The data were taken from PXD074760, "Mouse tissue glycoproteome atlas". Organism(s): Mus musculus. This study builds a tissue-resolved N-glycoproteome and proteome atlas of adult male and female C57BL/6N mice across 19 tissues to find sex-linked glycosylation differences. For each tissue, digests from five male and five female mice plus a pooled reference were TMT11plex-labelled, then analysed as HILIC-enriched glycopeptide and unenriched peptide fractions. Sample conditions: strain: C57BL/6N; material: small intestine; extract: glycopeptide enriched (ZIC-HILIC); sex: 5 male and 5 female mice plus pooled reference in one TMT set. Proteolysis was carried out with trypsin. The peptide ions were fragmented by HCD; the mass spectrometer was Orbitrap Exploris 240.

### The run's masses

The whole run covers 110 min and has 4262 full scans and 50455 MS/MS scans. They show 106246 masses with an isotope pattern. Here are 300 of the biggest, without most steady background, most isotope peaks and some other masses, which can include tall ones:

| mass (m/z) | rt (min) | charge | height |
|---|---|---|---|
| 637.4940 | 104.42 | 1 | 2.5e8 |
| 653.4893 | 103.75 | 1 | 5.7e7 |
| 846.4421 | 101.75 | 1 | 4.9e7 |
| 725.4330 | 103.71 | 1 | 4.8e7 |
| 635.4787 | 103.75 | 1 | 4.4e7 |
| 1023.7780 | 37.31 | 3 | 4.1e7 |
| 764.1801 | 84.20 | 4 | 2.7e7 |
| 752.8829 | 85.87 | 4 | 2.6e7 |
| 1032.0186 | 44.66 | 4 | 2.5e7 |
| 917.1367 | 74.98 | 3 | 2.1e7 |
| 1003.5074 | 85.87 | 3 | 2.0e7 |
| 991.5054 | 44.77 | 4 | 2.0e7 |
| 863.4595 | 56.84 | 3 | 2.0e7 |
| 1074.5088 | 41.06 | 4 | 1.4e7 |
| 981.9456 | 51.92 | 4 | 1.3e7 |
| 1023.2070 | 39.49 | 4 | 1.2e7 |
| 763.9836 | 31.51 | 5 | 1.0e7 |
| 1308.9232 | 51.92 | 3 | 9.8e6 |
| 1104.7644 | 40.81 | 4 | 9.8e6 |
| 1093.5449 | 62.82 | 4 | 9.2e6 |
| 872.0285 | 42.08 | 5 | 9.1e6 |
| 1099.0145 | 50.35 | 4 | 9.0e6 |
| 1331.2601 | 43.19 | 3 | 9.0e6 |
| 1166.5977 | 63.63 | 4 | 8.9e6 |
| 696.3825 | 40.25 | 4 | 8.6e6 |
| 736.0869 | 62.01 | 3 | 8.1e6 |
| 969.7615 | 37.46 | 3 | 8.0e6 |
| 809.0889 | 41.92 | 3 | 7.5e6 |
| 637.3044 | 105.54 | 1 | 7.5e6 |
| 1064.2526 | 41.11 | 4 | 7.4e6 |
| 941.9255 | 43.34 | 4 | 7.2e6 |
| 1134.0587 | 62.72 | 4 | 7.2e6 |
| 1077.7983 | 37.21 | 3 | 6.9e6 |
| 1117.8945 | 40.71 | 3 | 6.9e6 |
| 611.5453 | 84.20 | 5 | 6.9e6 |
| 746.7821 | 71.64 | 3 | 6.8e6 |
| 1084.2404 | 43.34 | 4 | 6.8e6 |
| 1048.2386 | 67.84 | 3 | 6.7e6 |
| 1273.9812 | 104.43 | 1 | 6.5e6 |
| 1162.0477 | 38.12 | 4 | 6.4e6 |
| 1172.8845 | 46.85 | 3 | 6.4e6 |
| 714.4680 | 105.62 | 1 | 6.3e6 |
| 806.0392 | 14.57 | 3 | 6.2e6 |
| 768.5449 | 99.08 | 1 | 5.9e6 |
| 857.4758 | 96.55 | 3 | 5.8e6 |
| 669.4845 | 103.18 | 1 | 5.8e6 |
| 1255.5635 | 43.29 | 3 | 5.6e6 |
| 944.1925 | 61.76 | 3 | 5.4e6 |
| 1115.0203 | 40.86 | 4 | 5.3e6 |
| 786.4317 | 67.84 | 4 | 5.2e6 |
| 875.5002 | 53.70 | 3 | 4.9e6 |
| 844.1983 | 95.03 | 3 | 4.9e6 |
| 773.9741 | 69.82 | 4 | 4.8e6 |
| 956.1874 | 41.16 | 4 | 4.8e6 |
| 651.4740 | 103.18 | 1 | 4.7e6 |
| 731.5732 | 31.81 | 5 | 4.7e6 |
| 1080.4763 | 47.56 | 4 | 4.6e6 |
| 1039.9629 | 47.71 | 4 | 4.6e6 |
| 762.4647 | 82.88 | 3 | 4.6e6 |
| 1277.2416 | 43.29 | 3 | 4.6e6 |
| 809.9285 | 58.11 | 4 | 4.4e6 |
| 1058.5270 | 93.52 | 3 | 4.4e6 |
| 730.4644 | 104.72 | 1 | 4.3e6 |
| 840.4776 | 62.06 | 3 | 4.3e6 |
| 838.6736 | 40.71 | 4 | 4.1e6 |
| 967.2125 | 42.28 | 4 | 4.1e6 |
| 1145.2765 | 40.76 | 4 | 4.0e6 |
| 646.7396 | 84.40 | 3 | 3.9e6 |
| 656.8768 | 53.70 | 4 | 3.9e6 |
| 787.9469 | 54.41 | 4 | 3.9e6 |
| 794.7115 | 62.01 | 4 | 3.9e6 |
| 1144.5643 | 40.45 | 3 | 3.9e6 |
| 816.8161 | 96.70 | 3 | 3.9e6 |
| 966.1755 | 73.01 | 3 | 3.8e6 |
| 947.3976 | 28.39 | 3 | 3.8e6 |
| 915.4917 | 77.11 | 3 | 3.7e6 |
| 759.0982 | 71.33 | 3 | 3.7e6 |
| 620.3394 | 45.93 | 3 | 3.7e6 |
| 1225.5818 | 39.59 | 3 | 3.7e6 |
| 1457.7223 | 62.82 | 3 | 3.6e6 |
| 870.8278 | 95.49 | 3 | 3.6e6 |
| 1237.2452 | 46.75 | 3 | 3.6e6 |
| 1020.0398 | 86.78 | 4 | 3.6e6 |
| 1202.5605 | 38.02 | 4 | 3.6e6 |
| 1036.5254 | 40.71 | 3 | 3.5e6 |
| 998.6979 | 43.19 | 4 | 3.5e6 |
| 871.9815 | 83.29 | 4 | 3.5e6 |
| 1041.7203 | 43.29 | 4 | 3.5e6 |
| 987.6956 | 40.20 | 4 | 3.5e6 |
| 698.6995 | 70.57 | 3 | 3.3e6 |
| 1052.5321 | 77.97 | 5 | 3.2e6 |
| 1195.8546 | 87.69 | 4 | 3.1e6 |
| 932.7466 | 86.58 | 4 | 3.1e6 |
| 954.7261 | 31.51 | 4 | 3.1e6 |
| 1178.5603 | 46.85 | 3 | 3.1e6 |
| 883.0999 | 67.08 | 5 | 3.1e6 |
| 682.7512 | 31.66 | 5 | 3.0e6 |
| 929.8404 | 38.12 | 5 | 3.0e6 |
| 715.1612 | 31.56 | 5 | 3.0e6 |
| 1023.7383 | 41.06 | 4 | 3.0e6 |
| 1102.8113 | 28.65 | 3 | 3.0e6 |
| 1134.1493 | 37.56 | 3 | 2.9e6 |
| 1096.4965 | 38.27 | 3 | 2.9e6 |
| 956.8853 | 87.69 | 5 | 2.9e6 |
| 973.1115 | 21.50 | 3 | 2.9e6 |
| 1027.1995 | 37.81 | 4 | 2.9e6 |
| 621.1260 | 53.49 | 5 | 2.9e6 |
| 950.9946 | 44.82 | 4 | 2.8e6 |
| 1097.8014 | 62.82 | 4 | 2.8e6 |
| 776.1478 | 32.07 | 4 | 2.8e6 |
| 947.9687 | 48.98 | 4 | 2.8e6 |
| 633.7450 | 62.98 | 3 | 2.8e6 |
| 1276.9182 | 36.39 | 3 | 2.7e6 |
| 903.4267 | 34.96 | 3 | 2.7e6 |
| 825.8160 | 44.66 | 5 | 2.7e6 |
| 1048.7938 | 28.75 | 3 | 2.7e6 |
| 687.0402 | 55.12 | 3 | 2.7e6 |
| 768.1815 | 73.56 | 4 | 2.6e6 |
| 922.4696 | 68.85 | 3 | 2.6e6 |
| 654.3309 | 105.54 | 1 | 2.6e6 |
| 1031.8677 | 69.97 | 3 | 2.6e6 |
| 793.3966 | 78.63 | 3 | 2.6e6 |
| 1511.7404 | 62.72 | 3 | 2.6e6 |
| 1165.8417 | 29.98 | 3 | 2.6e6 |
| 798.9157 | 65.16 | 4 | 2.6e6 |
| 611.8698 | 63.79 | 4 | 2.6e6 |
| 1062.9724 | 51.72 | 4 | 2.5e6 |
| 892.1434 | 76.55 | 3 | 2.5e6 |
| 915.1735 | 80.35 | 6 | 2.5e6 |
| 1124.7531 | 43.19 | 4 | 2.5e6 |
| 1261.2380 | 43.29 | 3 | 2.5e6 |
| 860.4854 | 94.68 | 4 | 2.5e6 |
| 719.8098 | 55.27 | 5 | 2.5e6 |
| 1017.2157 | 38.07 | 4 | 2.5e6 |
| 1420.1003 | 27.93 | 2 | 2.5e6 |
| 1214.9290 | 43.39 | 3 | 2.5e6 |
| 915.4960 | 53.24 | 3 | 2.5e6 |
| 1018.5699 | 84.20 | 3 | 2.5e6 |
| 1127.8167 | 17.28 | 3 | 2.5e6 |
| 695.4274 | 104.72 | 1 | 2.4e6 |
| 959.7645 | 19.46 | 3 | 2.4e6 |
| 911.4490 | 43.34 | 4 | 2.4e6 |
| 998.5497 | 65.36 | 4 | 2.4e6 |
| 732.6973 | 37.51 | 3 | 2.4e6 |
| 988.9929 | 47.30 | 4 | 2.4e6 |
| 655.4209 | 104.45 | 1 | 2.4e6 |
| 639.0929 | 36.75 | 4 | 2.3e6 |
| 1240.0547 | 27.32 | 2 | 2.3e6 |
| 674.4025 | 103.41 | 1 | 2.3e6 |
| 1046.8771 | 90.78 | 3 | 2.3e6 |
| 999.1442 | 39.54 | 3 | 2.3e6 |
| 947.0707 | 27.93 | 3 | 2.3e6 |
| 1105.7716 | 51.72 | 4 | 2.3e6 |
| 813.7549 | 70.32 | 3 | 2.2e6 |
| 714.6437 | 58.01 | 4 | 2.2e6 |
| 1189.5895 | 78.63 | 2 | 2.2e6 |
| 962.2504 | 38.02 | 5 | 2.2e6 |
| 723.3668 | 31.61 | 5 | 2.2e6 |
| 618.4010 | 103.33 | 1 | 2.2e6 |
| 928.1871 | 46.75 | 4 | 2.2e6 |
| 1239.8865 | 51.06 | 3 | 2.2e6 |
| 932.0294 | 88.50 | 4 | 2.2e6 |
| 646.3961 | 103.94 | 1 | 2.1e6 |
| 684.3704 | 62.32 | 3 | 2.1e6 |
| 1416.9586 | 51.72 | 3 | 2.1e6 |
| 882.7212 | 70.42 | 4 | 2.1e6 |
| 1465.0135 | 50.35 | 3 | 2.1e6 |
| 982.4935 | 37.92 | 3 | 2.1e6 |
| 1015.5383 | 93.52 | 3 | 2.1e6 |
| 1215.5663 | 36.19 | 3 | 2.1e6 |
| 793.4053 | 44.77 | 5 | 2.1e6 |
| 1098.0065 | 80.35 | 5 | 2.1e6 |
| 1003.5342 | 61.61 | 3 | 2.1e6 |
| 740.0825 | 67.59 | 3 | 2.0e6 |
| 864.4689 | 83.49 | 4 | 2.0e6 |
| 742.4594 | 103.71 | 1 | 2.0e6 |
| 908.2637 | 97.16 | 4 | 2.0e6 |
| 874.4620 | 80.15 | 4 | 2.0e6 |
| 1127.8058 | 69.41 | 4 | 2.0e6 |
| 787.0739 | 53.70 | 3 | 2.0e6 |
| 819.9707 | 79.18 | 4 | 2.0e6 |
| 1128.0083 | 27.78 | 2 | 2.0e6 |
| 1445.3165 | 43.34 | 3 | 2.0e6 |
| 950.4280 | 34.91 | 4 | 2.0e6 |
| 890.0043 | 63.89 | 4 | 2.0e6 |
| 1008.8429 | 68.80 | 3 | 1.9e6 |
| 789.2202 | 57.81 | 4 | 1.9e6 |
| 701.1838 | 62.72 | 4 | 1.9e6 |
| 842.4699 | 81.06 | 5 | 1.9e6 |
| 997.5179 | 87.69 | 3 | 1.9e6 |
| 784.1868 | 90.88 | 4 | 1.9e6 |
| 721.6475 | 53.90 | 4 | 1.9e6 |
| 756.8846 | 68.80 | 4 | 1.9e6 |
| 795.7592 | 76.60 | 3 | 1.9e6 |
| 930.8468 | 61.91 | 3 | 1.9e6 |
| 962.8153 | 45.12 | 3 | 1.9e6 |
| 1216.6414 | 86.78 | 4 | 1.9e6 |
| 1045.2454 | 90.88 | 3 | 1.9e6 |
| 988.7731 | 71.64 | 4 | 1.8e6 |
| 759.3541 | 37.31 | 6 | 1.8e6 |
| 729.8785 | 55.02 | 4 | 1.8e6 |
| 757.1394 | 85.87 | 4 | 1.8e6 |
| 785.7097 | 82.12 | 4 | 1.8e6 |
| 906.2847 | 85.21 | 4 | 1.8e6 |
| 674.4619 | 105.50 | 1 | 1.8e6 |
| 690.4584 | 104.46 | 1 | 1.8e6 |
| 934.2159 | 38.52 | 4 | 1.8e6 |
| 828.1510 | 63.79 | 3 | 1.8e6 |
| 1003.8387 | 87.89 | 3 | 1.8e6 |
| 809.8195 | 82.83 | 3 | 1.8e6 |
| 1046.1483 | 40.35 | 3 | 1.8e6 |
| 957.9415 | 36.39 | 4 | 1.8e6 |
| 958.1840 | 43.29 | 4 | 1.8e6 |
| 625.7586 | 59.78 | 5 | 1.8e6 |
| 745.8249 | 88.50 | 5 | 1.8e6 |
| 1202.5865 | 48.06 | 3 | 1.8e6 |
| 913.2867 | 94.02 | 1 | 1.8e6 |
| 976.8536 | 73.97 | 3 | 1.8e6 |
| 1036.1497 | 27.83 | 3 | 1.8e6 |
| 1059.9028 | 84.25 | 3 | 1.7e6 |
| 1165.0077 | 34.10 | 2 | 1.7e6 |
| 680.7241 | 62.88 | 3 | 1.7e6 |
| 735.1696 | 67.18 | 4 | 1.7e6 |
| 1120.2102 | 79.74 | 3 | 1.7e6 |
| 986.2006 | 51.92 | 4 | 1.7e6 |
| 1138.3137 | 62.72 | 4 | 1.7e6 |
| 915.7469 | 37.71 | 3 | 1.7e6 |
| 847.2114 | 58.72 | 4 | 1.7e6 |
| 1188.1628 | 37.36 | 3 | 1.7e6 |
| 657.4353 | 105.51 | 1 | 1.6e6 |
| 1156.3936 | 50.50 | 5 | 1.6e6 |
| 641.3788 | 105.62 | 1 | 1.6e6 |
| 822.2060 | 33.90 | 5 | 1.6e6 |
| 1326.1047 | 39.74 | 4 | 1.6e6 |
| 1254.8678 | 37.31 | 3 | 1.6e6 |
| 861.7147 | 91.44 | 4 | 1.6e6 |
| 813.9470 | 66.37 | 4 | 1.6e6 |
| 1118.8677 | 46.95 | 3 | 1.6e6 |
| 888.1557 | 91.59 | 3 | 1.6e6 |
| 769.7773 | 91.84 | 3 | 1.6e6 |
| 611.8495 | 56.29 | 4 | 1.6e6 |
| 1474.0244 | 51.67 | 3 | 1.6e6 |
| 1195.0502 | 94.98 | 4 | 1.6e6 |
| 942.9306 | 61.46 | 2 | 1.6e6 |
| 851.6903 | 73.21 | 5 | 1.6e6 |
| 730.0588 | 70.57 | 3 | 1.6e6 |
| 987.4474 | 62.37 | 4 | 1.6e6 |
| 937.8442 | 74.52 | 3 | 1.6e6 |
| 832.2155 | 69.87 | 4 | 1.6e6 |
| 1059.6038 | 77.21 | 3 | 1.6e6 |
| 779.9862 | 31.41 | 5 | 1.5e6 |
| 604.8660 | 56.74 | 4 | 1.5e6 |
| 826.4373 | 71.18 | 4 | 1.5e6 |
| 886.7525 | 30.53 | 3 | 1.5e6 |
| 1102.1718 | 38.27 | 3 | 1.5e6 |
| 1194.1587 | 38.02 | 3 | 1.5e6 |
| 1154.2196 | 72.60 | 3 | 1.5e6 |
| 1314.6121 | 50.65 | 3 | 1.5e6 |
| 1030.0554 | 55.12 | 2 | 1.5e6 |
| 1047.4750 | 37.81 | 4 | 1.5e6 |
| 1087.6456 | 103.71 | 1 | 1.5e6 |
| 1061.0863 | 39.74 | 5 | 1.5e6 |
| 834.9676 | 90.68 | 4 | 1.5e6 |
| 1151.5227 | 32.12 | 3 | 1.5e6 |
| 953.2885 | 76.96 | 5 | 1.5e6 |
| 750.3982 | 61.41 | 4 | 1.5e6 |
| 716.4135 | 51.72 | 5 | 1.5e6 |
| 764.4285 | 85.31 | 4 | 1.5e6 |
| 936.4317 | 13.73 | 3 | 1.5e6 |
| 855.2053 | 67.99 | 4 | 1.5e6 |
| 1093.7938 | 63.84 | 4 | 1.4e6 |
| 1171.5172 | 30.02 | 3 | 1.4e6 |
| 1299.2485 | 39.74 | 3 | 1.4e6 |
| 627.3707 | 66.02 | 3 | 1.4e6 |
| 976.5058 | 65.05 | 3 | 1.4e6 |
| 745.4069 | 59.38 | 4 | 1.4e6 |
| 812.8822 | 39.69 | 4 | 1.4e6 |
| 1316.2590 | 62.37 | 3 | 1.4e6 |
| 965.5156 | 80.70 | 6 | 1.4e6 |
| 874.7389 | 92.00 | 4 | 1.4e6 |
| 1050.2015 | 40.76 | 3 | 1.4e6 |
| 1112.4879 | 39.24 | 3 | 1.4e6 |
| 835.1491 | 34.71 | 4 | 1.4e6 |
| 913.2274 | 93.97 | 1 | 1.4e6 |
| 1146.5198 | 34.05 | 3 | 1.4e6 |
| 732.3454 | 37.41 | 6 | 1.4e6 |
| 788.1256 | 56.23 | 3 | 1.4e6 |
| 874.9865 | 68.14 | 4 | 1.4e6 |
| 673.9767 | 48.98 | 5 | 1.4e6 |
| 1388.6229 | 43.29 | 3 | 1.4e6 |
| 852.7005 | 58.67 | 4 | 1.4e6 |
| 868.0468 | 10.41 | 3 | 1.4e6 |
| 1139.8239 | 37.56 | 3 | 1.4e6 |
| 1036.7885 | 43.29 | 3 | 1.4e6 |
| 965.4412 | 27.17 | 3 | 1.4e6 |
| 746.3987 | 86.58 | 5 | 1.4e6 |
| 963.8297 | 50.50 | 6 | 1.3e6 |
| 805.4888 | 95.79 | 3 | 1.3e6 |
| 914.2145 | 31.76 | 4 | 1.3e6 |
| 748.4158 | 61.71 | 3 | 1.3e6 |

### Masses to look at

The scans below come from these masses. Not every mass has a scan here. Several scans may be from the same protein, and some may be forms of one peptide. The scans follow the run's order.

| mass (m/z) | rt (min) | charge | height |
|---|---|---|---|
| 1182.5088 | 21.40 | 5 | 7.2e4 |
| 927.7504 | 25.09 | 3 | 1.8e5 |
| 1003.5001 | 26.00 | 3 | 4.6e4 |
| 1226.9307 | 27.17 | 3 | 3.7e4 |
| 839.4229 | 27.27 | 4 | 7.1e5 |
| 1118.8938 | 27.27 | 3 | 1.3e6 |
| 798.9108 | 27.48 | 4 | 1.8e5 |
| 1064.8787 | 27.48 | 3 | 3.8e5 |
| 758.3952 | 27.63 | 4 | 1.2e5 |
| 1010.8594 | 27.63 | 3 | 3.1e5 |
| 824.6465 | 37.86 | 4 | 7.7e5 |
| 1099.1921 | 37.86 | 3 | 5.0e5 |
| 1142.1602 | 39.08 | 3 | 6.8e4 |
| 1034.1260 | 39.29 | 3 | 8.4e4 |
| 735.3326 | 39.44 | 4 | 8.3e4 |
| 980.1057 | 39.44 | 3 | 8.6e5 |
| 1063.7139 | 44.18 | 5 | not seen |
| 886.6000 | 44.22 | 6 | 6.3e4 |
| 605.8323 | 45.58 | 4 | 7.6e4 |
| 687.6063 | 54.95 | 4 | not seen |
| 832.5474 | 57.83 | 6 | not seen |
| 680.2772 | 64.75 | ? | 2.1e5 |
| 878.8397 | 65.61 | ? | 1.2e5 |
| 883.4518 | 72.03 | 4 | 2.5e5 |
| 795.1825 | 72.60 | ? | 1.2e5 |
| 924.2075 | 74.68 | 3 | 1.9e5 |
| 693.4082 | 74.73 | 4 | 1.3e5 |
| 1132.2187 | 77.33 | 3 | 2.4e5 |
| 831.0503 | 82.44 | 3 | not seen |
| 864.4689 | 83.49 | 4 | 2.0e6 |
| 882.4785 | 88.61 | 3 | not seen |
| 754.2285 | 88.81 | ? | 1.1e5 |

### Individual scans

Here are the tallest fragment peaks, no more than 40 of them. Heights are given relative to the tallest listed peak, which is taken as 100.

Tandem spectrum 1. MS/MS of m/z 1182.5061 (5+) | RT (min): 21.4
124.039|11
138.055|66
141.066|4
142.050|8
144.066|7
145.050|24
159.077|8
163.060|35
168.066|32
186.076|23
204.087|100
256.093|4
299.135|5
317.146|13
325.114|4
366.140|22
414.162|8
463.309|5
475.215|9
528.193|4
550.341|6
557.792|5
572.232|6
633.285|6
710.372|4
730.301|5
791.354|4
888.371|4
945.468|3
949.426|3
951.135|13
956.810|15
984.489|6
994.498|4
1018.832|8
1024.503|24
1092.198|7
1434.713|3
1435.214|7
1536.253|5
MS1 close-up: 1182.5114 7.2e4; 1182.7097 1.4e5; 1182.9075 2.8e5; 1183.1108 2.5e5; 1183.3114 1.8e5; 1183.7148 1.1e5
Interpreted peaks:
HexNAc fragment oxonium: 138.06
HexNAc fragment oxonium: 144.07
HexNAc-2H2O oxonium: 168.07
HexNAc-H2O oxonium: 186.08
HexNAc oxonium: 204.09
HexHexNAc oxonium: 366.14
y2+: 463.31
Hex2HexNAc oxonium: 528.19
y3+: 550.34
b7++: 557.79
y4+: 710.37
Y1+++: 956.81
Y2+++: 1024.50
y11-H2O+: 1434.71
Y2++: 1536.25
Proposed peptide: [+229.1629]-YPHNHHVVNNTLEGNC[+57.0215]SSK[+229.1629] with an N-glycan of about 3243 Da, composition not settled, highly likely, 90%
Protein: N-acetylglucosamine-6-sulfatase (Gns, Q8BFR4)

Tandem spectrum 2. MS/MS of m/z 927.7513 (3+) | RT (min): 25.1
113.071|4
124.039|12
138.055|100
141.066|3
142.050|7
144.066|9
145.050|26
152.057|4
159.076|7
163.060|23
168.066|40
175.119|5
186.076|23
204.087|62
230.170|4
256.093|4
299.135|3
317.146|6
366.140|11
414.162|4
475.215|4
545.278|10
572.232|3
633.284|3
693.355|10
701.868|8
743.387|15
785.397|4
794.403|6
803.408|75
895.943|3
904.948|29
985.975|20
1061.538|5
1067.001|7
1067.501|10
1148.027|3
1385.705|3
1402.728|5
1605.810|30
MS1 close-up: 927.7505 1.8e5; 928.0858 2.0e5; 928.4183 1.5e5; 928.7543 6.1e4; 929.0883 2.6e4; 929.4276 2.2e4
Interpreted peaks:
HexNAc fragment oxonium: 138.06
HexNAc fragment oxonium: 144.07
HexNAc-2H2O oxonium: 168.07
y1+: 175.12
HexNAc-H2O oxonium: 186.08
HexNAc oxonium: 204.09
tag ion: 230.17
HexHexNAc oxonium: 366.14
b3+: 545.28
Y0++: 701.87
Y1++: 803.41
Y2++: 904.95
Y3++: 985.98
Y4++: 1067.00
Y4++ isotope: 1067.50
Y5++: 1148.03
Y0+: 1402.73
Y1+: 1605.81
Proposed peptide: [+229.1629]-EADNHTAFIR carrying about 1379 Da of N-glycan of unsettled composition, highly likely, 90%
Protein: Transmembrane protein 131 (Tmem131, O70472)

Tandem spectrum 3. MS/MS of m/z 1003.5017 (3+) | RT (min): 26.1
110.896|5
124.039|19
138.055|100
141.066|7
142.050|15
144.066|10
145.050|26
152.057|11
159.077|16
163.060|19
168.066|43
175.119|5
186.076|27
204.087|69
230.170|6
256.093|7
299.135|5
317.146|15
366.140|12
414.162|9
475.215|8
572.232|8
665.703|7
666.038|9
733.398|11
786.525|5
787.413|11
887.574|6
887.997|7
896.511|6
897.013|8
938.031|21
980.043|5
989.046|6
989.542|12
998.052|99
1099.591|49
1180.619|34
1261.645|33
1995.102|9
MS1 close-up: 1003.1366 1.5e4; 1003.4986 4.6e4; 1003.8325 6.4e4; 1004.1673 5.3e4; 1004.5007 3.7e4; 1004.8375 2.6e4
Interpreted peaks:
HexNAc fragment oxonium: 138.06
HexNAc fragment oxonium: 144.07
HexNAc-2H2O oxonium: 168.07
y1+: 175.12
HexNAc-H2O oxonium: 186.08
HexNAc oxonium: 204.09
tag ion: 230.17
HexHexNAc oxonium: 366.14
Y1+++: 665.70
Y1+++ isotope: 666.04
Y2+++: 733.40
b3+: 786.53
Y3+++: 787.41
b4+: 887.57
Y0++: 896.51
Y0++ isotope: 897.01
Y1++: 998.05
Y2++: 1099.59
Y3++: 1180.62
Y4++: 1261.65
Y1+: 1995.10
Proposed peptide: [+229.1629]-QAK[+229.1629]TPMTNSSIR carrying about 1216 Da of N-glycan of unsettled composition, highly likely, 90%
Protein: N-acetylglucosamine-6-sulfatase (Gns, Q8BFR4)

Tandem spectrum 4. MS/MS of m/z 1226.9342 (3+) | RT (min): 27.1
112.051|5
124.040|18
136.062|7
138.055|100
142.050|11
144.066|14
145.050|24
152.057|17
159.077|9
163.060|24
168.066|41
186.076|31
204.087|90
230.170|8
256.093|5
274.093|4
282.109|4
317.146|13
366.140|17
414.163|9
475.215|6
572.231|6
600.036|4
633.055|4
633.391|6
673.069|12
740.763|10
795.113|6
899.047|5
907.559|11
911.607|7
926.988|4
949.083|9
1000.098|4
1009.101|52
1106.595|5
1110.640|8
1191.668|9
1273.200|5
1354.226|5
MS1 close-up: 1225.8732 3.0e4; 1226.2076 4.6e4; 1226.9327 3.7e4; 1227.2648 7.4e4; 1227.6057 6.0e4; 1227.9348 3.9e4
Interpreted peaks: none
Proposed peptide: unassigned

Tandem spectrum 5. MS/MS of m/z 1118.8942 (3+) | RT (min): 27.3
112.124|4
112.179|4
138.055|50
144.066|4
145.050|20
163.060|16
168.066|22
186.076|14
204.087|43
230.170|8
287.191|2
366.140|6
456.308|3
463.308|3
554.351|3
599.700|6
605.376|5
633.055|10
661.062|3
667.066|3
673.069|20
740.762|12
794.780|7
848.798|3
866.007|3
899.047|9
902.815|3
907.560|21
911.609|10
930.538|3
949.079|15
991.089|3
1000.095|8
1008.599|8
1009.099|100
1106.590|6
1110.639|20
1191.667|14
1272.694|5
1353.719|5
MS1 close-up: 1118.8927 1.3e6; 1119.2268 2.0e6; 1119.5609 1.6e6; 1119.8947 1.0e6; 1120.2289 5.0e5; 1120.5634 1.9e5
Interpreted peaks:
HexNAc fragment oxonium: 138.06
HexNAc fragment oxonium: 144.07
HexNAc-2H2O oxonium: 168.07
HexNAc-H2O oxonium: 186.08
HexNAc oxonium: 204.09
tag ion: 230.17
b1+: 287.19
HexHexNAc oxonium: 366.14
b5++: 456.31
y2+: 463.31
b4+: 554.35
Y0+++: 605.38
Y1+++: 673.07
Y2+++: 740.76
Y3+++: 794.78
Y4+++: 848.80
Y5+++: 902.82
Y0++: 907.56
b5+: 911.61
Y1++: 1009.10
Y2++: 1110.64
Y3++: 1191.67
Y4++: 1272.69
Y5++: 1353.72
Proposed peptide: [+229.1629]-GPGIK[+229.1629]PNQTSK[+229.1629], glycosylated (about 1541 Da of glycan, composition uncertain), highly likely, 90%
Protein: N-acetylglucosamine-6-sulfatase (Gns, Q8BFR4)

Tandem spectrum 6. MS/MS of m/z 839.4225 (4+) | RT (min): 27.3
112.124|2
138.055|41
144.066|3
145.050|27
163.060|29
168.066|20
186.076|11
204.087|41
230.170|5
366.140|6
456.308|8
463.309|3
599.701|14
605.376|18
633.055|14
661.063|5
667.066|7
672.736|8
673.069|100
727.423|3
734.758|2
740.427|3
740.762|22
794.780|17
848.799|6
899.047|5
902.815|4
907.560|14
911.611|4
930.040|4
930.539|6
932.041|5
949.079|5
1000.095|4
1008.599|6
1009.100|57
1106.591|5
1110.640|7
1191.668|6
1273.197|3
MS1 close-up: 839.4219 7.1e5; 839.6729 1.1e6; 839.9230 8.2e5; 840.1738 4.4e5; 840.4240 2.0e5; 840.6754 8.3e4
Interpreted peaks:
HexNAc fragment oxonium: 138.06
HexNAc fragment oxonium: 144.07
HexNAc-2H2O oxonium: 168.07
HexNAc-H2O oxonium: 186.08
HexNAc oxonium: 204.09
tag ion: 230.17
HexHexNAc oxonium: 366.14
b5++: 456.31
y2+: 463.31
Y0+++: 605.38
Y1+++: 673.07
Y2+++: 740.76
Y3+++: 794.78
Y4+++: 848.80
Y5+++: 902.82
Y0++: 907.56
b5+: 911.61
Y1++: 1009.10
Y2++: 1110.64
Y3++: 1191.67
Proposed peptide: [+229.1629]-GPGIK[+229.1629]PNQTSK[+229.1629] with an N-glycan of about 1541 Da, composition not settled, highly likely, 90%
Protein: N-acetylglucosamine-6-sulfatase (Gns, Q8BFR4)

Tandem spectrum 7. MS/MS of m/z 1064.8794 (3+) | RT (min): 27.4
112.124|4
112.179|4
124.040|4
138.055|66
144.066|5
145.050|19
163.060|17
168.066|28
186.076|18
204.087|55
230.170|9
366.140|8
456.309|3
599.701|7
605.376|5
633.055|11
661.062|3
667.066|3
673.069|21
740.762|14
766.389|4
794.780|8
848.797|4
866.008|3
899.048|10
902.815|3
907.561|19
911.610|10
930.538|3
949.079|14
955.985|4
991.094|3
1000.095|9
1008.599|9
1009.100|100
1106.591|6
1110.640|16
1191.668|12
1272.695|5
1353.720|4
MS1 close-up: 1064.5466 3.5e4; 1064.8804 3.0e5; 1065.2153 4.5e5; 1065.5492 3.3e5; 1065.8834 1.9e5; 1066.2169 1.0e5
Interpreted peaks: none
Proposed peptide: unknown

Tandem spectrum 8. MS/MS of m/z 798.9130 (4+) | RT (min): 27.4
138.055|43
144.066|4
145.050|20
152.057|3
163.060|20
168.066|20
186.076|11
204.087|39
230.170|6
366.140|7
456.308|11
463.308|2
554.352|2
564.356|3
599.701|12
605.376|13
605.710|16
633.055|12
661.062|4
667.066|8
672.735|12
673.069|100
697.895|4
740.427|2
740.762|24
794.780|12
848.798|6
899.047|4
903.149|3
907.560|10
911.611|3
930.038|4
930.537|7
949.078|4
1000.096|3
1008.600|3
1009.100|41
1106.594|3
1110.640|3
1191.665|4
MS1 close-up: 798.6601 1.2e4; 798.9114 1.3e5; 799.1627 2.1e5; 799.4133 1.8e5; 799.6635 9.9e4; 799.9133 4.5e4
Interpreted peaks:
HexNAc fragment oxonium: 138.06
HexNAc fragment oxonium: 144.07
HexNAc-2H2O oxonium: 168.07
HexNAc-H2O oxonium: 186.08
HexNAc oxonium: 204.09
tag ion: 230.17
HexHexNAc oxonium: 366.14
b5++: 456.31
y2+: 463.31
b4+: 554.35
y3+: 564.36
Y0+++: 605.38
Y0+++ isotope: 605.71
Y1+++: 673.07
Y2+++: 740.76
Y3+++: 794.78
Y4+++: 848.80
Y0++: 907.56
b5+: 911.61
Y1++: 1009.10
Y2++: 1110.64
Y3++: 1191.67
Proposed peptide: [+229.1629]-GPGIK[+229.1629]PNQTSK[+229.1629] carrying about 1379 Da of N-glycan of unsettled composition, highly likely, 90%
Protein: N-acetylglucosamine-6-sulfatase (Gns, Q8BFR4)

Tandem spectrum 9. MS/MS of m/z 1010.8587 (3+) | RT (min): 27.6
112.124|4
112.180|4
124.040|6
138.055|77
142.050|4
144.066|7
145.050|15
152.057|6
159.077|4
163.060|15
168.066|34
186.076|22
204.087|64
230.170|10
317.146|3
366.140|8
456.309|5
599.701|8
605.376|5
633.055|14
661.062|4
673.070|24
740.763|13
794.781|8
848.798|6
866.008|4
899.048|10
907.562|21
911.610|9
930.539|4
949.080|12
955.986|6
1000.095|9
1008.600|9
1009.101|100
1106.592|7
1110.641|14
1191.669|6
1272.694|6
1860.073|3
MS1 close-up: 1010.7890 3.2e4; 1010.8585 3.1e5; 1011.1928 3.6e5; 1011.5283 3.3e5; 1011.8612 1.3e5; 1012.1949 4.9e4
Interpreted peaks: none
Proposed peptide: no peptide assigned

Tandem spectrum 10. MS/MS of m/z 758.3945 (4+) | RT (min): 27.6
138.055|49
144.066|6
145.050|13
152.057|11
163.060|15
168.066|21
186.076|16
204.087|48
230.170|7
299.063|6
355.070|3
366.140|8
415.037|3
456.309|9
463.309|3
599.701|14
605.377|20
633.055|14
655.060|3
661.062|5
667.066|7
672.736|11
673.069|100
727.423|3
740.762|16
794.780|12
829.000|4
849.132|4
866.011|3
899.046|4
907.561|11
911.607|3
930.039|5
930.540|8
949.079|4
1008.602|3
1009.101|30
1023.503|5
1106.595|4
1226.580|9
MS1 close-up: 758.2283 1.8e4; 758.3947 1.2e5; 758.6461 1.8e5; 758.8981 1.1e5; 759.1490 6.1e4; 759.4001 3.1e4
Interpreted peaks:
HexNAc fragment oxonium: 138.06
HexNAc fragment oxonium: 144.07
HexNAc-2H2O oxonium: 168.07
HexNAc-H2O oxonium: 186.08
HexNAc oxonium: 204.09
tag ion: 230.17
HexHexNAc oxonium: 366.14
b5++: 456.31
y2+: 463.31
Y0+++: 605.38
Y1+++: 673.07
Y2+++: 740.76
Y3+++: 794.78
Y0++: 907.56
b5+: 911.61
Y1++: 1009.10
Proposed peptide: [+229.1629]-GPGIK[+229.1629]PNQTSK[+229.1629] plus an N-glycan near 1216 Da; its composition is open, highly likely, 90%
Protein: N-acetylglucosamine-6-sulfatase (Gns, Q8BFR4)

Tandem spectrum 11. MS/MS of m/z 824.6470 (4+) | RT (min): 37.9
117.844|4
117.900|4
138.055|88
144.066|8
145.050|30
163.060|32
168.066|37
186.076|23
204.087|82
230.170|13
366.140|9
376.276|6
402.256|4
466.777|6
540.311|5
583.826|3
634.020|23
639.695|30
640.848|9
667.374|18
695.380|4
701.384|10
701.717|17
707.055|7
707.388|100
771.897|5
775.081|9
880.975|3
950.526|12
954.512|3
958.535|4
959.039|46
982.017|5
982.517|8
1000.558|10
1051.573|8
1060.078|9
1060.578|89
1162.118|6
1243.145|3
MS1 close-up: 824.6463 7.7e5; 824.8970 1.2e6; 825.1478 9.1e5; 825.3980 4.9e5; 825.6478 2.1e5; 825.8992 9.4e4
Interpreted peaks:
HexNAc fragment oxonium: 138.06
HexNAc fragment oxonium: 144.07
HexNAc-2H2O oxonium: 168.07
HexNAc-H2O oxonium: 186.08
HexNAc oxonium: 204.09
tag ion: 230.17
HexHexNAc oxonium: 366.14
y1+: 376.28
b3++: 402.26
b4++: 466.78
b5++: 540.31
b6++: 583.83
Y0+++: 639.70
b7++: 640.85
Y1+++: 707.39
Y2+++: 775.08
Y0++: 959.04
Y1++: 1060.58
Y2++: 1162.12
Y3++: 1243.15
Proposed peptide: [+229.1629]-K[+229.1629]SEEFSNFN[+1378.4757]K[+229.1629], highly likely, 90%
Protein: Mucin 17, cell surface associated (Muc17, E9PWP7)

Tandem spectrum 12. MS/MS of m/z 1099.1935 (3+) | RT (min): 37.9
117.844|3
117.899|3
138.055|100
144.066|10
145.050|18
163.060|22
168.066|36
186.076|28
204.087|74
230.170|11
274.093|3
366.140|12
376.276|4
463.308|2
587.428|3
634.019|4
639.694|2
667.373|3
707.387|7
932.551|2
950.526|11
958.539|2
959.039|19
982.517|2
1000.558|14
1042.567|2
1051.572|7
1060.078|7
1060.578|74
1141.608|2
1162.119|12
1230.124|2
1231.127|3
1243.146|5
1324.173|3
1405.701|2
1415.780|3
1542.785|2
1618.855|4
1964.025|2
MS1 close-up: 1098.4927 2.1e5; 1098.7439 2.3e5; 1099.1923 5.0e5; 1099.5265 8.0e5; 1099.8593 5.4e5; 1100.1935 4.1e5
Interpreted peaks:
HexNAc fragment oxonium: 138.06
HexNAc fragment oxonium: 144.07
HexNAc-2H2O oxonium: 168.07
HexNAc-H2O oxonium: 186.08
HexNAc oxonium: 204.09
tag ion: 230.17
HexHexNAc oxonium: 366.14
y1+: 376.28
b1+: 587.43
Y0+++: 639.69
Y1+++: 707.39
b4+: 932.55
Y0++: 959.04
Y1++: 1060.58
Y2++: 1162.12
Y3++: 1243.15
Y4++: 1324.17
Proposed peptide: [+229.1629]-K[+229.1629]SEEFSNFNK[+229.1629], glycosylated (about 1378 Da of glycan, composition uncertain), highly likely, 90%
Protein: Mucin 17, cell surface associated (Muc17, E9PWP7)

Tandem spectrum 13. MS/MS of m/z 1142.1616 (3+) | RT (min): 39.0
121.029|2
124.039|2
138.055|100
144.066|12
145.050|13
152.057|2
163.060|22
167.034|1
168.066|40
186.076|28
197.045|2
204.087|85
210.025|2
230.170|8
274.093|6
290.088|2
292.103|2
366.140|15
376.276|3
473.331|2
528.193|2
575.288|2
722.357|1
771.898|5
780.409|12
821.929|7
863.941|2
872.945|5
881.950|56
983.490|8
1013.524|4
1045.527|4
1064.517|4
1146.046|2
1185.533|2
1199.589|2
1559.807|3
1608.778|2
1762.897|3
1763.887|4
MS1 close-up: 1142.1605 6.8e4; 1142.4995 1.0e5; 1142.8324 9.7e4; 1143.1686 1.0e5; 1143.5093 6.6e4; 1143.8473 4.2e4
Interpreted peaks:
HexNAc fragment oxonium: 138.06
HexNAc fragment oxonium: 144.07
HexNAc-2H2O oxonium: 168.07
HexNAc-H2O oxonium: 186.08
HexNAc oxonium: 204.09
tag ion: 230.17
HexHexNAc oxonium: 366.14
y1+: 376.28
Hex2HexNAc oxonium: 528.19
b3+: 575.29
b4+: 722.36
Y0++: 780.41
Y1++: 881.95
Y2++: 983.49
Y3++: 1064.52
Y0+: 1559.81
Y1+: 1762.90
Y1+ isotope: 1763.89
Proposed peptide: [+229.1629]-SEEFSNFNK[+229.1629] plus an N-glycan near 1865 Da; its composition is open, highly likely, 90%
Protein: Mucin 17, cell surface associated (Muc17, E9PWP7)

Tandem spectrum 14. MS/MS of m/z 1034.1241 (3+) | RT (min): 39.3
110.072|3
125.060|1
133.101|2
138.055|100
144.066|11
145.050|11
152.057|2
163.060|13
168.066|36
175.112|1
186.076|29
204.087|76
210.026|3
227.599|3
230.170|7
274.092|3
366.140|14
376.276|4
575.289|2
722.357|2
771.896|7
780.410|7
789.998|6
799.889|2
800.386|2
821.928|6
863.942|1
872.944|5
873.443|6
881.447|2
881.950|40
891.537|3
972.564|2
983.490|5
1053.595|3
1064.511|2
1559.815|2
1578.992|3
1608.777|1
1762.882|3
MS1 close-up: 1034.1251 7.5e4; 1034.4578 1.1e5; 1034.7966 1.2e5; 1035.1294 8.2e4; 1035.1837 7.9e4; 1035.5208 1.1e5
Interpreted peaks:
HexNAc fragment oxonium: 138.06
HexNAc fragment oxonium: 144.07
HexNAc-2H2O oxonium: 168.07
HexNAc-H2O oxonium: 186.08
HexNAc oxonium: 204.09
tag ion: 230.17
HexHexNAc oxonium: 366.14
y1+: 376.28
b3+: 575.29
b4+: 722.36
Y0++: 780.41
Y1++: 881.95
Y2++: 983.49
Y3++: 1064.51
Y0+: 1559.82
Y1+: 1762.88
Proposed peptide: [+229.1629]-SEEFSNFNK[+229.1629] plus an N-glycan near 1541 Da; its composition is open, highly likely, 90%
Protein: Mucin 17, cell surface associated (Muc17, E9PWP7)

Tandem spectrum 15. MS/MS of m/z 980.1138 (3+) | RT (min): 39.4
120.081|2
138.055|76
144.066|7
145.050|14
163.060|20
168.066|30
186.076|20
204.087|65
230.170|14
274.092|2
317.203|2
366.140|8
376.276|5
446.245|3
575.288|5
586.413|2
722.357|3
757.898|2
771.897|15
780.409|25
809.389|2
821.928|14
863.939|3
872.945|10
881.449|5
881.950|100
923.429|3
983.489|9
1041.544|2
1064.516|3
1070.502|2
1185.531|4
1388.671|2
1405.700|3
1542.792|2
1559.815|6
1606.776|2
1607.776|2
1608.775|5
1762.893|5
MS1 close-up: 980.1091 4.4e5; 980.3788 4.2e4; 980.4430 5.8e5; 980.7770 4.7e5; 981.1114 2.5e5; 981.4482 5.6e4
Interpreted peaks:
immonium F: 120.08
HexNAc fragment oxonium: 138.06
HexNAc fragment oxonium: 144.07
HexNAc-2H2O oxonium: 168.07
HexNAc-H2O oxonium: 186.08
HexNAc oxonium: 204.09
tag ion: 230.17
b1+: 317.20
HexHexNAc oxonium: 366.14
y1+: 376.28
b2+: 446.25
b3+: 575.29
b4+: 722.36
Y0++: 780.41
b5+: 809.39
Y1++: 881.95
b6+: 923.43
Y2++: 983.49
Y3++: 1064.52
b7+: 1070.50
Y0+: 1559.82
Y1+: 1762.89
Proposed peptide: [+229.1629]-SEEFSNFNK[+229.1629] with an N-glycan of about 1379 Da, composition not settled, highly likely, 90%
Protein: Mucin 17, cell surface associated (Muc17, E9PWP7)

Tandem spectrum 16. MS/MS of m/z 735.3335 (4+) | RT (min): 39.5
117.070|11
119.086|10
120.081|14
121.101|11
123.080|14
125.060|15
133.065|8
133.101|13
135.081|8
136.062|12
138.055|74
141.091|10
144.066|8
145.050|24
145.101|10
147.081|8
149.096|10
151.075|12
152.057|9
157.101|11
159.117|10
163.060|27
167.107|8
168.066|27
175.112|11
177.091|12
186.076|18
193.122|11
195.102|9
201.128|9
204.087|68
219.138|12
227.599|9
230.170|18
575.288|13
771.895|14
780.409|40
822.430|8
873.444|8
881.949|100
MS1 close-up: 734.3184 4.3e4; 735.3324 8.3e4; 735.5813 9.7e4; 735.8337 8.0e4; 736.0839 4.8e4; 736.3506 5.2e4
Interpreted peaks: none
Proposed peptide: unassigned

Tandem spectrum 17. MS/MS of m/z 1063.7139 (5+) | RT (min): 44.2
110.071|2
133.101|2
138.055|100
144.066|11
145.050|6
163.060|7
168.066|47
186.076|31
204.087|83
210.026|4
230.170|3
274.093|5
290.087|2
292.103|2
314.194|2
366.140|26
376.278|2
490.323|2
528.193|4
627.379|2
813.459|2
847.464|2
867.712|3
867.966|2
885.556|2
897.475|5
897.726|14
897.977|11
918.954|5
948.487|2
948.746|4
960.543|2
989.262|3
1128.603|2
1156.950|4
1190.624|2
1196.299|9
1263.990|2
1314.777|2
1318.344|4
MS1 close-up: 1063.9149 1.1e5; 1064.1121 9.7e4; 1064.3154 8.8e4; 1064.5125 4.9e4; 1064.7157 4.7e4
Interpreted peaks:
immonium H: 110.07
HexNAc fragment oxonium: 138.06
HexNAc fragment oxonium: 144.07
HexNAc-2H2O oxonium: 168.07
HexNAc-H2O oxonium: 186.08
HexNAc oxonium: 204.09
tag ion: 230.17
y3++: 314.19
HexHexNAc oxonium: 366.14
y1+: 376.28
y2+: 490.32
Hex2HexNAc oxonium: 528.19
y3+: 627.38
y4+: 813.46
Y1++++: 897.48
Y1++++ isotope: 897.73
Y1++++ 2nd isotope: 897.98
b4+: 960.54
Y0+++: 1128.60
Y1+++: 1196.30
Y2+++: 1263.99
Proposed peptide: [+229.1629]-EK[+229.1629]EDRPFHQAVVNDTQAFWHNK[+229.1629] with an N-glycan of about 1931 Da, composition not settled, highly likely, 90%
Protein: Platelet endothelial cell adhesion molecule (Pecam1, Q08481)

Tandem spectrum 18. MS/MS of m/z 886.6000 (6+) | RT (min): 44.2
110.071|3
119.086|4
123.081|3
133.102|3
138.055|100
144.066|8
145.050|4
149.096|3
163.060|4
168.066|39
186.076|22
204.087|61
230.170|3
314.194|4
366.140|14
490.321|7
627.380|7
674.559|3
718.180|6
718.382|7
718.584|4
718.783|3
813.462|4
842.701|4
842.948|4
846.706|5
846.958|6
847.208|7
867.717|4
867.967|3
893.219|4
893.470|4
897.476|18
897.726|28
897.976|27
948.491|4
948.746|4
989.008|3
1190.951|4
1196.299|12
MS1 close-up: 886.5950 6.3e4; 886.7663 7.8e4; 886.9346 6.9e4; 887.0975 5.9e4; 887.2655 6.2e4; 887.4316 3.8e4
Interpreted peaks: none
Proposed peptide: no reliable match

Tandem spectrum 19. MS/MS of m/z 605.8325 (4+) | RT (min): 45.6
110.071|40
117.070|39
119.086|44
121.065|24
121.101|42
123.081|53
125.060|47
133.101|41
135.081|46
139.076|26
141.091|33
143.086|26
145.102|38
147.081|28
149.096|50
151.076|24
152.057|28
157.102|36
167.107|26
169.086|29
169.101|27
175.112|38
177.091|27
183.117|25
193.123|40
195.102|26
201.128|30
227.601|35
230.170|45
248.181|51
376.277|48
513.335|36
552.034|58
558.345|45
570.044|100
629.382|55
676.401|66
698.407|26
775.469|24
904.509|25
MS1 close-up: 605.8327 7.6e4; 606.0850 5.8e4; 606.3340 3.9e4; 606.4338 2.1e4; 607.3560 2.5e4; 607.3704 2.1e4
Interpreted peaks:
immonium H: 110.07
tag ion: 230.17
y1+: 376.28
y2+: 513.34
b4+: 558.35
b5+: 629.38
y3+: 676.40
b6-H2O+: 698.41
y4+: 775.47
y5+: 904.51
Proposed peptide: [+229.1629]-AIGSASEGAQSSLQEVYHK[+229.1629], highly likely, 90%
Protein: Proteasome subunit alpha type-5 (Psma5, Q9Z2U1)

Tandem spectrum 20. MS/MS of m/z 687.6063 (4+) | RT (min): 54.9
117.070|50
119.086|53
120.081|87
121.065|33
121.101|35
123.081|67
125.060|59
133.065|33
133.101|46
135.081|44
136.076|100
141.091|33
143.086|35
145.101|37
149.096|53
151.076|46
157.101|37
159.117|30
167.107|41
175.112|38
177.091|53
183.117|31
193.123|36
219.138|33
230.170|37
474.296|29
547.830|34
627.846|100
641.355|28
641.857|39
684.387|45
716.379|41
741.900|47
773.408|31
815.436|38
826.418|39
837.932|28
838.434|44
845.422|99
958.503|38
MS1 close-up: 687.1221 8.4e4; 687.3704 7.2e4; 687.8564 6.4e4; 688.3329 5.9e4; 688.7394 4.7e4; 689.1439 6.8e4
Interpreted peaks:
immonium F: 120.08
immonium Y: 136.08
tag ion: 230.17
y6++: 474.30
y7++: 547.83
y8++: 627.85
y9++: 684.39
y10++: 741.90
y11++: 815.44
b9+: 826.42
Proposed peptide: GGQALRDAGYEFDIC[+57.0215]FTSVQK[+229.1629]R, highly likely, 90%
Protein: Phosphoglycerate mutase 1 (Pgam1, Q9DBJ1)

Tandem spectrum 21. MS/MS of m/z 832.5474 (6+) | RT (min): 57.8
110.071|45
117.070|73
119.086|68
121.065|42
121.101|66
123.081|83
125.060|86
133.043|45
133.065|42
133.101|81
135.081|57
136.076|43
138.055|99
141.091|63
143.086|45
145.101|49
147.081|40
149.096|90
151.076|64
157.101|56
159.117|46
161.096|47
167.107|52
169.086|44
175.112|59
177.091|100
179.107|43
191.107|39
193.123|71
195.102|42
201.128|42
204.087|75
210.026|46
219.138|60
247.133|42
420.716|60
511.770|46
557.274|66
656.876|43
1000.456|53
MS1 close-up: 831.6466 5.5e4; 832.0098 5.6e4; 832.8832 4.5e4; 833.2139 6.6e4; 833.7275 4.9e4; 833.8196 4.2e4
Interpreted peaks:
immonium H: 110.07
immonium C(cam): 133.04
b5++: 420.72
b7++: 557.27
Proposed peptide: [+229.1629]-NHIMDLC[+57.0215]IEC[+57.0215]QANQASATSEEC[+57.0215]TVAWGVC[+57.0215]NHAFHFHC[+57.0215]ISR, about even, 60% or [+229.1629]-C[+57.0215]RPPVGC[+57.0215]EELVREPGC[+57.0215]GC[+57.0215]C[+57.0215]ATC[+57.0215]ALGLGMPC[+57.0215]GVYTPRC[+57.0215]GSGM[+15.9949]R, less likely, 10%
Different peptides fit this precursor.
Protein: E3 ubiquitin-protein ligase RBX1 (Rbx1, P62878), if the peptide is right

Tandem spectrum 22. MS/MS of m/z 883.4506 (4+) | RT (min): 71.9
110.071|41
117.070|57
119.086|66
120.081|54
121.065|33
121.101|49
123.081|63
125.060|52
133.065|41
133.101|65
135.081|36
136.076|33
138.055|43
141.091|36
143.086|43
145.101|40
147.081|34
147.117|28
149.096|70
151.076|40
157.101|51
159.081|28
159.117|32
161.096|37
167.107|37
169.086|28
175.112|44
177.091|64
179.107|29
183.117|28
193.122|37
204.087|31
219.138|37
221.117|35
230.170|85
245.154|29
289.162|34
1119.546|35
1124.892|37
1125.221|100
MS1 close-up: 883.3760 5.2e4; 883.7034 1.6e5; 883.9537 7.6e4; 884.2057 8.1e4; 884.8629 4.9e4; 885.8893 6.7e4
Interpreted peaks:
immonium F: 120.08
immonium Y: 136.08
tag ion: 230.17
y2+: 289.16
b22+++: 1119.55
Proposed peptide: [+229.1629]-NC[+57.0215]FASVFEK[+229.1629]YFQFQEEGK[+229.1629]EGENR, about even, 60%
Protein: Actin-related protein 2/3 complex subunit 2 (Arpc2, Q9CVB6), if the peptide is right

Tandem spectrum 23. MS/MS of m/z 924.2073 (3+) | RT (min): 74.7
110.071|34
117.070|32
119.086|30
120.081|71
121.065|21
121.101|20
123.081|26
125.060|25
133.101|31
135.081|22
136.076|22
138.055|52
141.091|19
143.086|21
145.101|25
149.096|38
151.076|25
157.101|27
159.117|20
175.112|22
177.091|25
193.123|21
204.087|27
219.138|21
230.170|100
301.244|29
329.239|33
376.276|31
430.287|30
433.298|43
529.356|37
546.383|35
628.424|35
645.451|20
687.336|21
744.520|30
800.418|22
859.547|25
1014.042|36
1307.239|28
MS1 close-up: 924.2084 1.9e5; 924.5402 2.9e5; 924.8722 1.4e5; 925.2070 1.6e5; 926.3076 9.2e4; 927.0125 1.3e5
Interpreted peaks:
immonium F: 120.08
tag ion: 230.17
a1+: 301.24
b1+: 329.24
y1+: 376.28
b2+: 430.29
y2+: 433.30
b3+: 529.36
y3+: 546.38
b4+: 628.42
y4+: 645.45
y5+: 744.52
y6+: 859.55
b14++: 1014.04
Proposed peptide: [+229.1629]-VTVVFSTVFK[+229.1629]DDDDVVIGK[+229.1629], almost certain, 99%
Protein: Actin-related protein 2/3 complex subunit 2 (Arpc2, Q9CVB6)

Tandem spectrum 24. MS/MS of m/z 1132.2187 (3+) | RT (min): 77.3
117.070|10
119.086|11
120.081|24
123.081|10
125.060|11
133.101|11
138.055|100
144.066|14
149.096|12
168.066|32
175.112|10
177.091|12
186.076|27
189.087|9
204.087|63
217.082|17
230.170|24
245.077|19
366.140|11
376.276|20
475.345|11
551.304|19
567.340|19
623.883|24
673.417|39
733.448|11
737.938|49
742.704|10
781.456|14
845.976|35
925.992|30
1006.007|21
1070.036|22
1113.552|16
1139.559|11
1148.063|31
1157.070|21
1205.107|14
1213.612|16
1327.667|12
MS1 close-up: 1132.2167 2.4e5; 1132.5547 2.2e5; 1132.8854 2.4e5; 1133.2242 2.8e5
Interpreted peaks:
immonium F: 120.08
int. ES-CO: 189.09
int. ES: 217.08
tag ion: 230.17
y2-H2O+: 245.08
b3+: 551.30
b6++: 567.34
b7++: 623.88
b8++: 673.42
b9++: 737.94
b10++: 781.46
b11++: 845.98
b12++: 925.99
b13++: 1006.01
b14++: 1070.04
b15++: 1113.55
b16-H2O++: 1148.06
b16++: 1157.07
b17-NH3++: 1205.11
b17++: 1213.61
b19++: 1327.67
Proposed peptide: [+229.1629]-YGTPQK[+229.1629]LVESEC[+57.0215]C[+57.0215]QSSLVEMIFSED, almost certain, 99%
Protein: Thioredoxin domain-containing protein 17 (Txndc17, Q9CQM5)

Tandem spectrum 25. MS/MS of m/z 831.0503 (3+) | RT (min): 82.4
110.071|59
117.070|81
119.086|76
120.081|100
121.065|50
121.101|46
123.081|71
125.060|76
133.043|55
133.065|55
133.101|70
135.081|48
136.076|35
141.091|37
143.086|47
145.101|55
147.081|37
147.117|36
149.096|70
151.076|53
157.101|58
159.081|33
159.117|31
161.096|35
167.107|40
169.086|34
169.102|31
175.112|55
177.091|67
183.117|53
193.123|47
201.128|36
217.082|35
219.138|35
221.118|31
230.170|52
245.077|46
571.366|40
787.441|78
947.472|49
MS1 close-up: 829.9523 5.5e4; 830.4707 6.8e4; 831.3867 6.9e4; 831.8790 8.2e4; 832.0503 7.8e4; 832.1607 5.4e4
Interpreted peaks:
immonium F: 120.08
immonium C(cam): 133.04
tag ion: 230.17
y2-H2O+: 245.08
b3+: 571.37
b5+: 787.44
b6+: 947.47
Proposed peptide: [+229.1629]-LVESEC[+57.0215]C[+57.0215]QSSLVEMIFSED, about even, 60%
Protein: Thioredoxin domain-containing protein 17 (Txndc17, Q9CQM5), if the peptide is right

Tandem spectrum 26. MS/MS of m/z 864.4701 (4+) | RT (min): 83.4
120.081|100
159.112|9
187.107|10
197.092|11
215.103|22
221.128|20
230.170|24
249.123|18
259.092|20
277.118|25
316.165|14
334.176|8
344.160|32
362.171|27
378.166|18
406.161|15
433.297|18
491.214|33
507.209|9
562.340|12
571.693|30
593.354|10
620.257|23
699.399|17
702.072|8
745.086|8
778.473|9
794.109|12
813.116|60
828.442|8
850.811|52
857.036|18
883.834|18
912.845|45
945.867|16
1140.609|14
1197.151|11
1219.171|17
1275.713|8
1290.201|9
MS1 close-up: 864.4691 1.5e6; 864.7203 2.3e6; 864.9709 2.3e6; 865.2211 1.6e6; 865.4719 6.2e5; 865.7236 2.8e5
Interpreted peaks:
immonium F: 120.08
a2+: 187.11
b2-H2O+: 197.09
b2+: 215.10
int. TF-CO: 221.13
tag ion: 230.17
int. TF: 249.12
int. EE: 259.09
int. FE: 277.12
a3+: 334.18
b3-H2O+: 344.16
b3+: 362.17
int. TFE: 378.17
int. FEE: 406.16
y2+: 433.30
b4+: 491.21
int. TFEE: 507.21
y3+: 562.34
y9+++: 571.69
y6++: 593.35
b5+: 620.26
y4+: 699.40
y12+++: 702.07
y13+++: 745.09
y14+++: 794.11
y15+++: 813.12
y5+: 828.44
y16+++: 850.81
y9++: 857.04
y17+++: 883.83
y18+++: 912.85
y19+++: 945.87
y15++: 1219.17
y16++: 1275.71
Proposed peptide: [+42.0106]-ATFEEVSVLGFEEFDK[+229.1629]AVK[+229.1629]EHEGK[+229.1629], almost certain, 99%
Protein: Thioredoxin domain-containing protein 17 (Txndc17, Q9CQM5)

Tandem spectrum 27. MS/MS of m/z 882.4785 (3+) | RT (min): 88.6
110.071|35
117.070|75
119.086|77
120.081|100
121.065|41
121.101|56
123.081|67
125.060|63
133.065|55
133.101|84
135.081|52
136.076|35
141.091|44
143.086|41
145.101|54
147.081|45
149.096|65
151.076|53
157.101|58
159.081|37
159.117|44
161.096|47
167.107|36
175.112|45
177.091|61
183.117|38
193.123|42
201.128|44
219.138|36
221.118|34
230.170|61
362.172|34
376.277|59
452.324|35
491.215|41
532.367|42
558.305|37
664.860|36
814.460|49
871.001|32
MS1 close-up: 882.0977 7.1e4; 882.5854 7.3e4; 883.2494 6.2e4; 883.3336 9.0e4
Relative to scan 26, this peptide measures about 809.44 Da lighter. Shared peaks include that scan's b3+ and b4+. Moved by the same mass, divided by the ion's charge: scan 26's y9++ to 452.32 (y4++ here), y15++ to 814.46 (y10++ here), y16++ to 871.00 (y11++ here).
Interpreted peaks:
immonium F: 120.08
tag ion: 230.17
b3+: 362.17
y1+: 376.28
y4++: 452.32
b4+: 491.22
y10++: 814.46
y11++: 871.00
Proposed peptide: [+42.0106]-ATFEEVSVLGFEEFDK[+229.1629]AVK[+229.1629], highly likely, 90%
Protein: Thioredoxin domain-containing protein 17 (Txndc17, Q9CQM5)

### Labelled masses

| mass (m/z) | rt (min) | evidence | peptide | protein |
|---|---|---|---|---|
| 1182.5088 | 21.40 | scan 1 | [+229.1629]-YPHNHHVVNNTLEGNC[+57.0215]SSK[+229.1629] carrying about 3243 Da of N-glycan of unsettled composition | Gns |
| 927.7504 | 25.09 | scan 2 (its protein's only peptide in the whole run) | [+229.1629]-EADNHTAFIR with an N-glycan of about 1379 Da, composition not settled | Tmem131 (rests on one peptide) |
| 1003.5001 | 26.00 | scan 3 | [+229.1629]-QAK[+229.1629]TPMTNSSIR, glycosylated (about 1216 Da of glycan, composition uncertain) | Gns |
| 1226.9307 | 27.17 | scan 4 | unassigned | - |
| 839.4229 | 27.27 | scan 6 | [+229.1629]-GPGIK[+229.1629]PNQTSK[+229.1629] with an N-glycan of about 1541 Da, composition not settled | Gns |
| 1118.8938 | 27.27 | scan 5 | [+229.1629]-GPGIK[+229.1629]PNQTSK[+229.1629] with an N-glycan of about 1541 Da, composition not settled | Gns |
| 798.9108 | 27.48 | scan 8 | [+229.1629]-GPGIK[+229.1629]PNQTSK[+229.1629] plus an N-glycan near 1379 Da; its composition is open | Gns |
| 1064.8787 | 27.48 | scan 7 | unassigned | - |
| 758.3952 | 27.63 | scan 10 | [+229.1629]-GPGIK[+229.1629]PNQTSK[+229.1629] with an N-glycan of about 1216 Da, composition not settled | Gns |
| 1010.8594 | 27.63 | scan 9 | unassigned | - |
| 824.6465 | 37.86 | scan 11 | [+229.1629]-K[+229.1629]SEEFSNFN[+1378.4757]K[+229.1629] | Muc17 |
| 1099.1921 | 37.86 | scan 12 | [+229.1629]-K[+229.1629]SEEFSNFNK[+229.1629], glycosylated (about 1378 Da of glycan, composition uncertain) | Muc17 |
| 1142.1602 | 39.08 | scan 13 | [+229.1629]-SEEFSNFNK[+229.1629] carrying about 1865 Da of N-glycan of unsettled composition | Muc17 |
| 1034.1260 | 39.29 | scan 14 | [+229.1629]-SEEFSNFNK[+229.1629], glycosylated (about 1541 Da of glycan, composition uncertain) | Muc17 |
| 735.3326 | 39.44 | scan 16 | unassigned | - |
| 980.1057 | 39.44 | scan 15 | [+229.1629]-SEEFSNFNK[+229.1629] carrying about 1379 Da of N-glycan of unsettled composition | Muc17 |
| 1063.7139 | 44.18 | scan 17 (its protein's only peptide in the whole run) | [+229.1629]-EK[+229.1629]EDRPFHQAVVNDTQAFWHNK[+229.1629] plus an N-glycan near 1931 Da; its composition is open | Pecam1 (rests on one peptide) |
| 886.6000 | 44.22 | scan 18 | unassigned | - |
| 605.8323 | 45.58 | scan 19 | [+229.1629]-AIGSASEGAQSSLQEVYHK[+229.1629] | Psma5 |
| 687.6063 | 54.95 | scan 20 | GGQALRDAGYEFDIC[+57.0215]FTSVQK[+229.1629]R | Pgam1 |
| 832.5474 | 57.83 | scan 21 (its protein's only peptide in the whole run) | [+229.1629]-NHIMDLC[+57.0215]IEC[+57.0215]QANQASATSEEC[+57.0215]TVAWGVC[+57.0215]NHAFHFHC[+57.0215]ISR (uncertain) | Rbx1, if the peptide is right (rests on one peptide) |
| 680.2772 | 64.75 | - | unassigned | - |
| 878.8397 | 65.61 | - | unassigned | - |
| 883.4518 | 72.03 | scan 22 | [+229.1629]-NC[+57.0215]FASVFEK[+229.1629]YFQFQEEGK[+229.1629]EGENR (uncertain) | Arpc2, if the peptide is right |
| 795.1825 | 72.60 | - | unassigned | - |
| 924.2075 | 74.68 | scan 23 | [+229.1629]-VTVVFSTVFK[+229.1629]DDDDVVIGK[+229.1629] | Arpc2 |
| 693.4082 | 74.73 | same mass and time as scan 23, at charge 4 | [+229.1629]-VTVVFSTVFK[+229.1629]DDDDVVIGK[+229.1629] | Arpc2 |
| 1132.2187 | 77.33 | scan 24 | [+229.1629]-YGTPQK[+229.1629]LVESEC[+57.0215]C[+57.0215]QSSLVEMIFSED | Txndc17 |
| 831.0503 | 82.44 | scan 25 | [+229.1629]-LVESEC[+57.0215]C[+57.0215]QSSLVEMIFSED (uncertain) | Txndc17, if the peptide is right |
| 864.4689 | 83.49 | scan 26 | [+42.0106]-ATFEEVSVLGFEEFDK[+229.1629]AVK[+229.1629]EHEGK[+229.1629] | Txndc17 |
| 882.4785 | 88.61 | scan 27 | [+42.0106]-ATFEEVSVLGFEEFDK[+229.1629]AVK[+229.1629] | Txndc17 |
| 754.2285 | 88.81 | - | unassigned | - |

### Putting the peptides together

- Scans 1, 3, 5, 6, 8 and 10: 3 peptides of N-acetylglucosamine-6-sulfatase (Gns, Q8BFR4). These scans cover residues 95-113, 264-275 and 348-358 of its 544 residues.
- Scans 11, 12, 13, 14 and 15: 2 peptides of Mucin 17, cell surface associated (Muc17, E9PWP7). These scans cover residues 4210-4219 of its 4499 residues.
- Scans 24, 26 and 27: 3 peptides of Thioredoxin domain-containing protein 17 (Txndc17, Q9CQM5). These scans cover residues 2-25 and 99-123 of its 123 residues. Scan 25 may belong here too.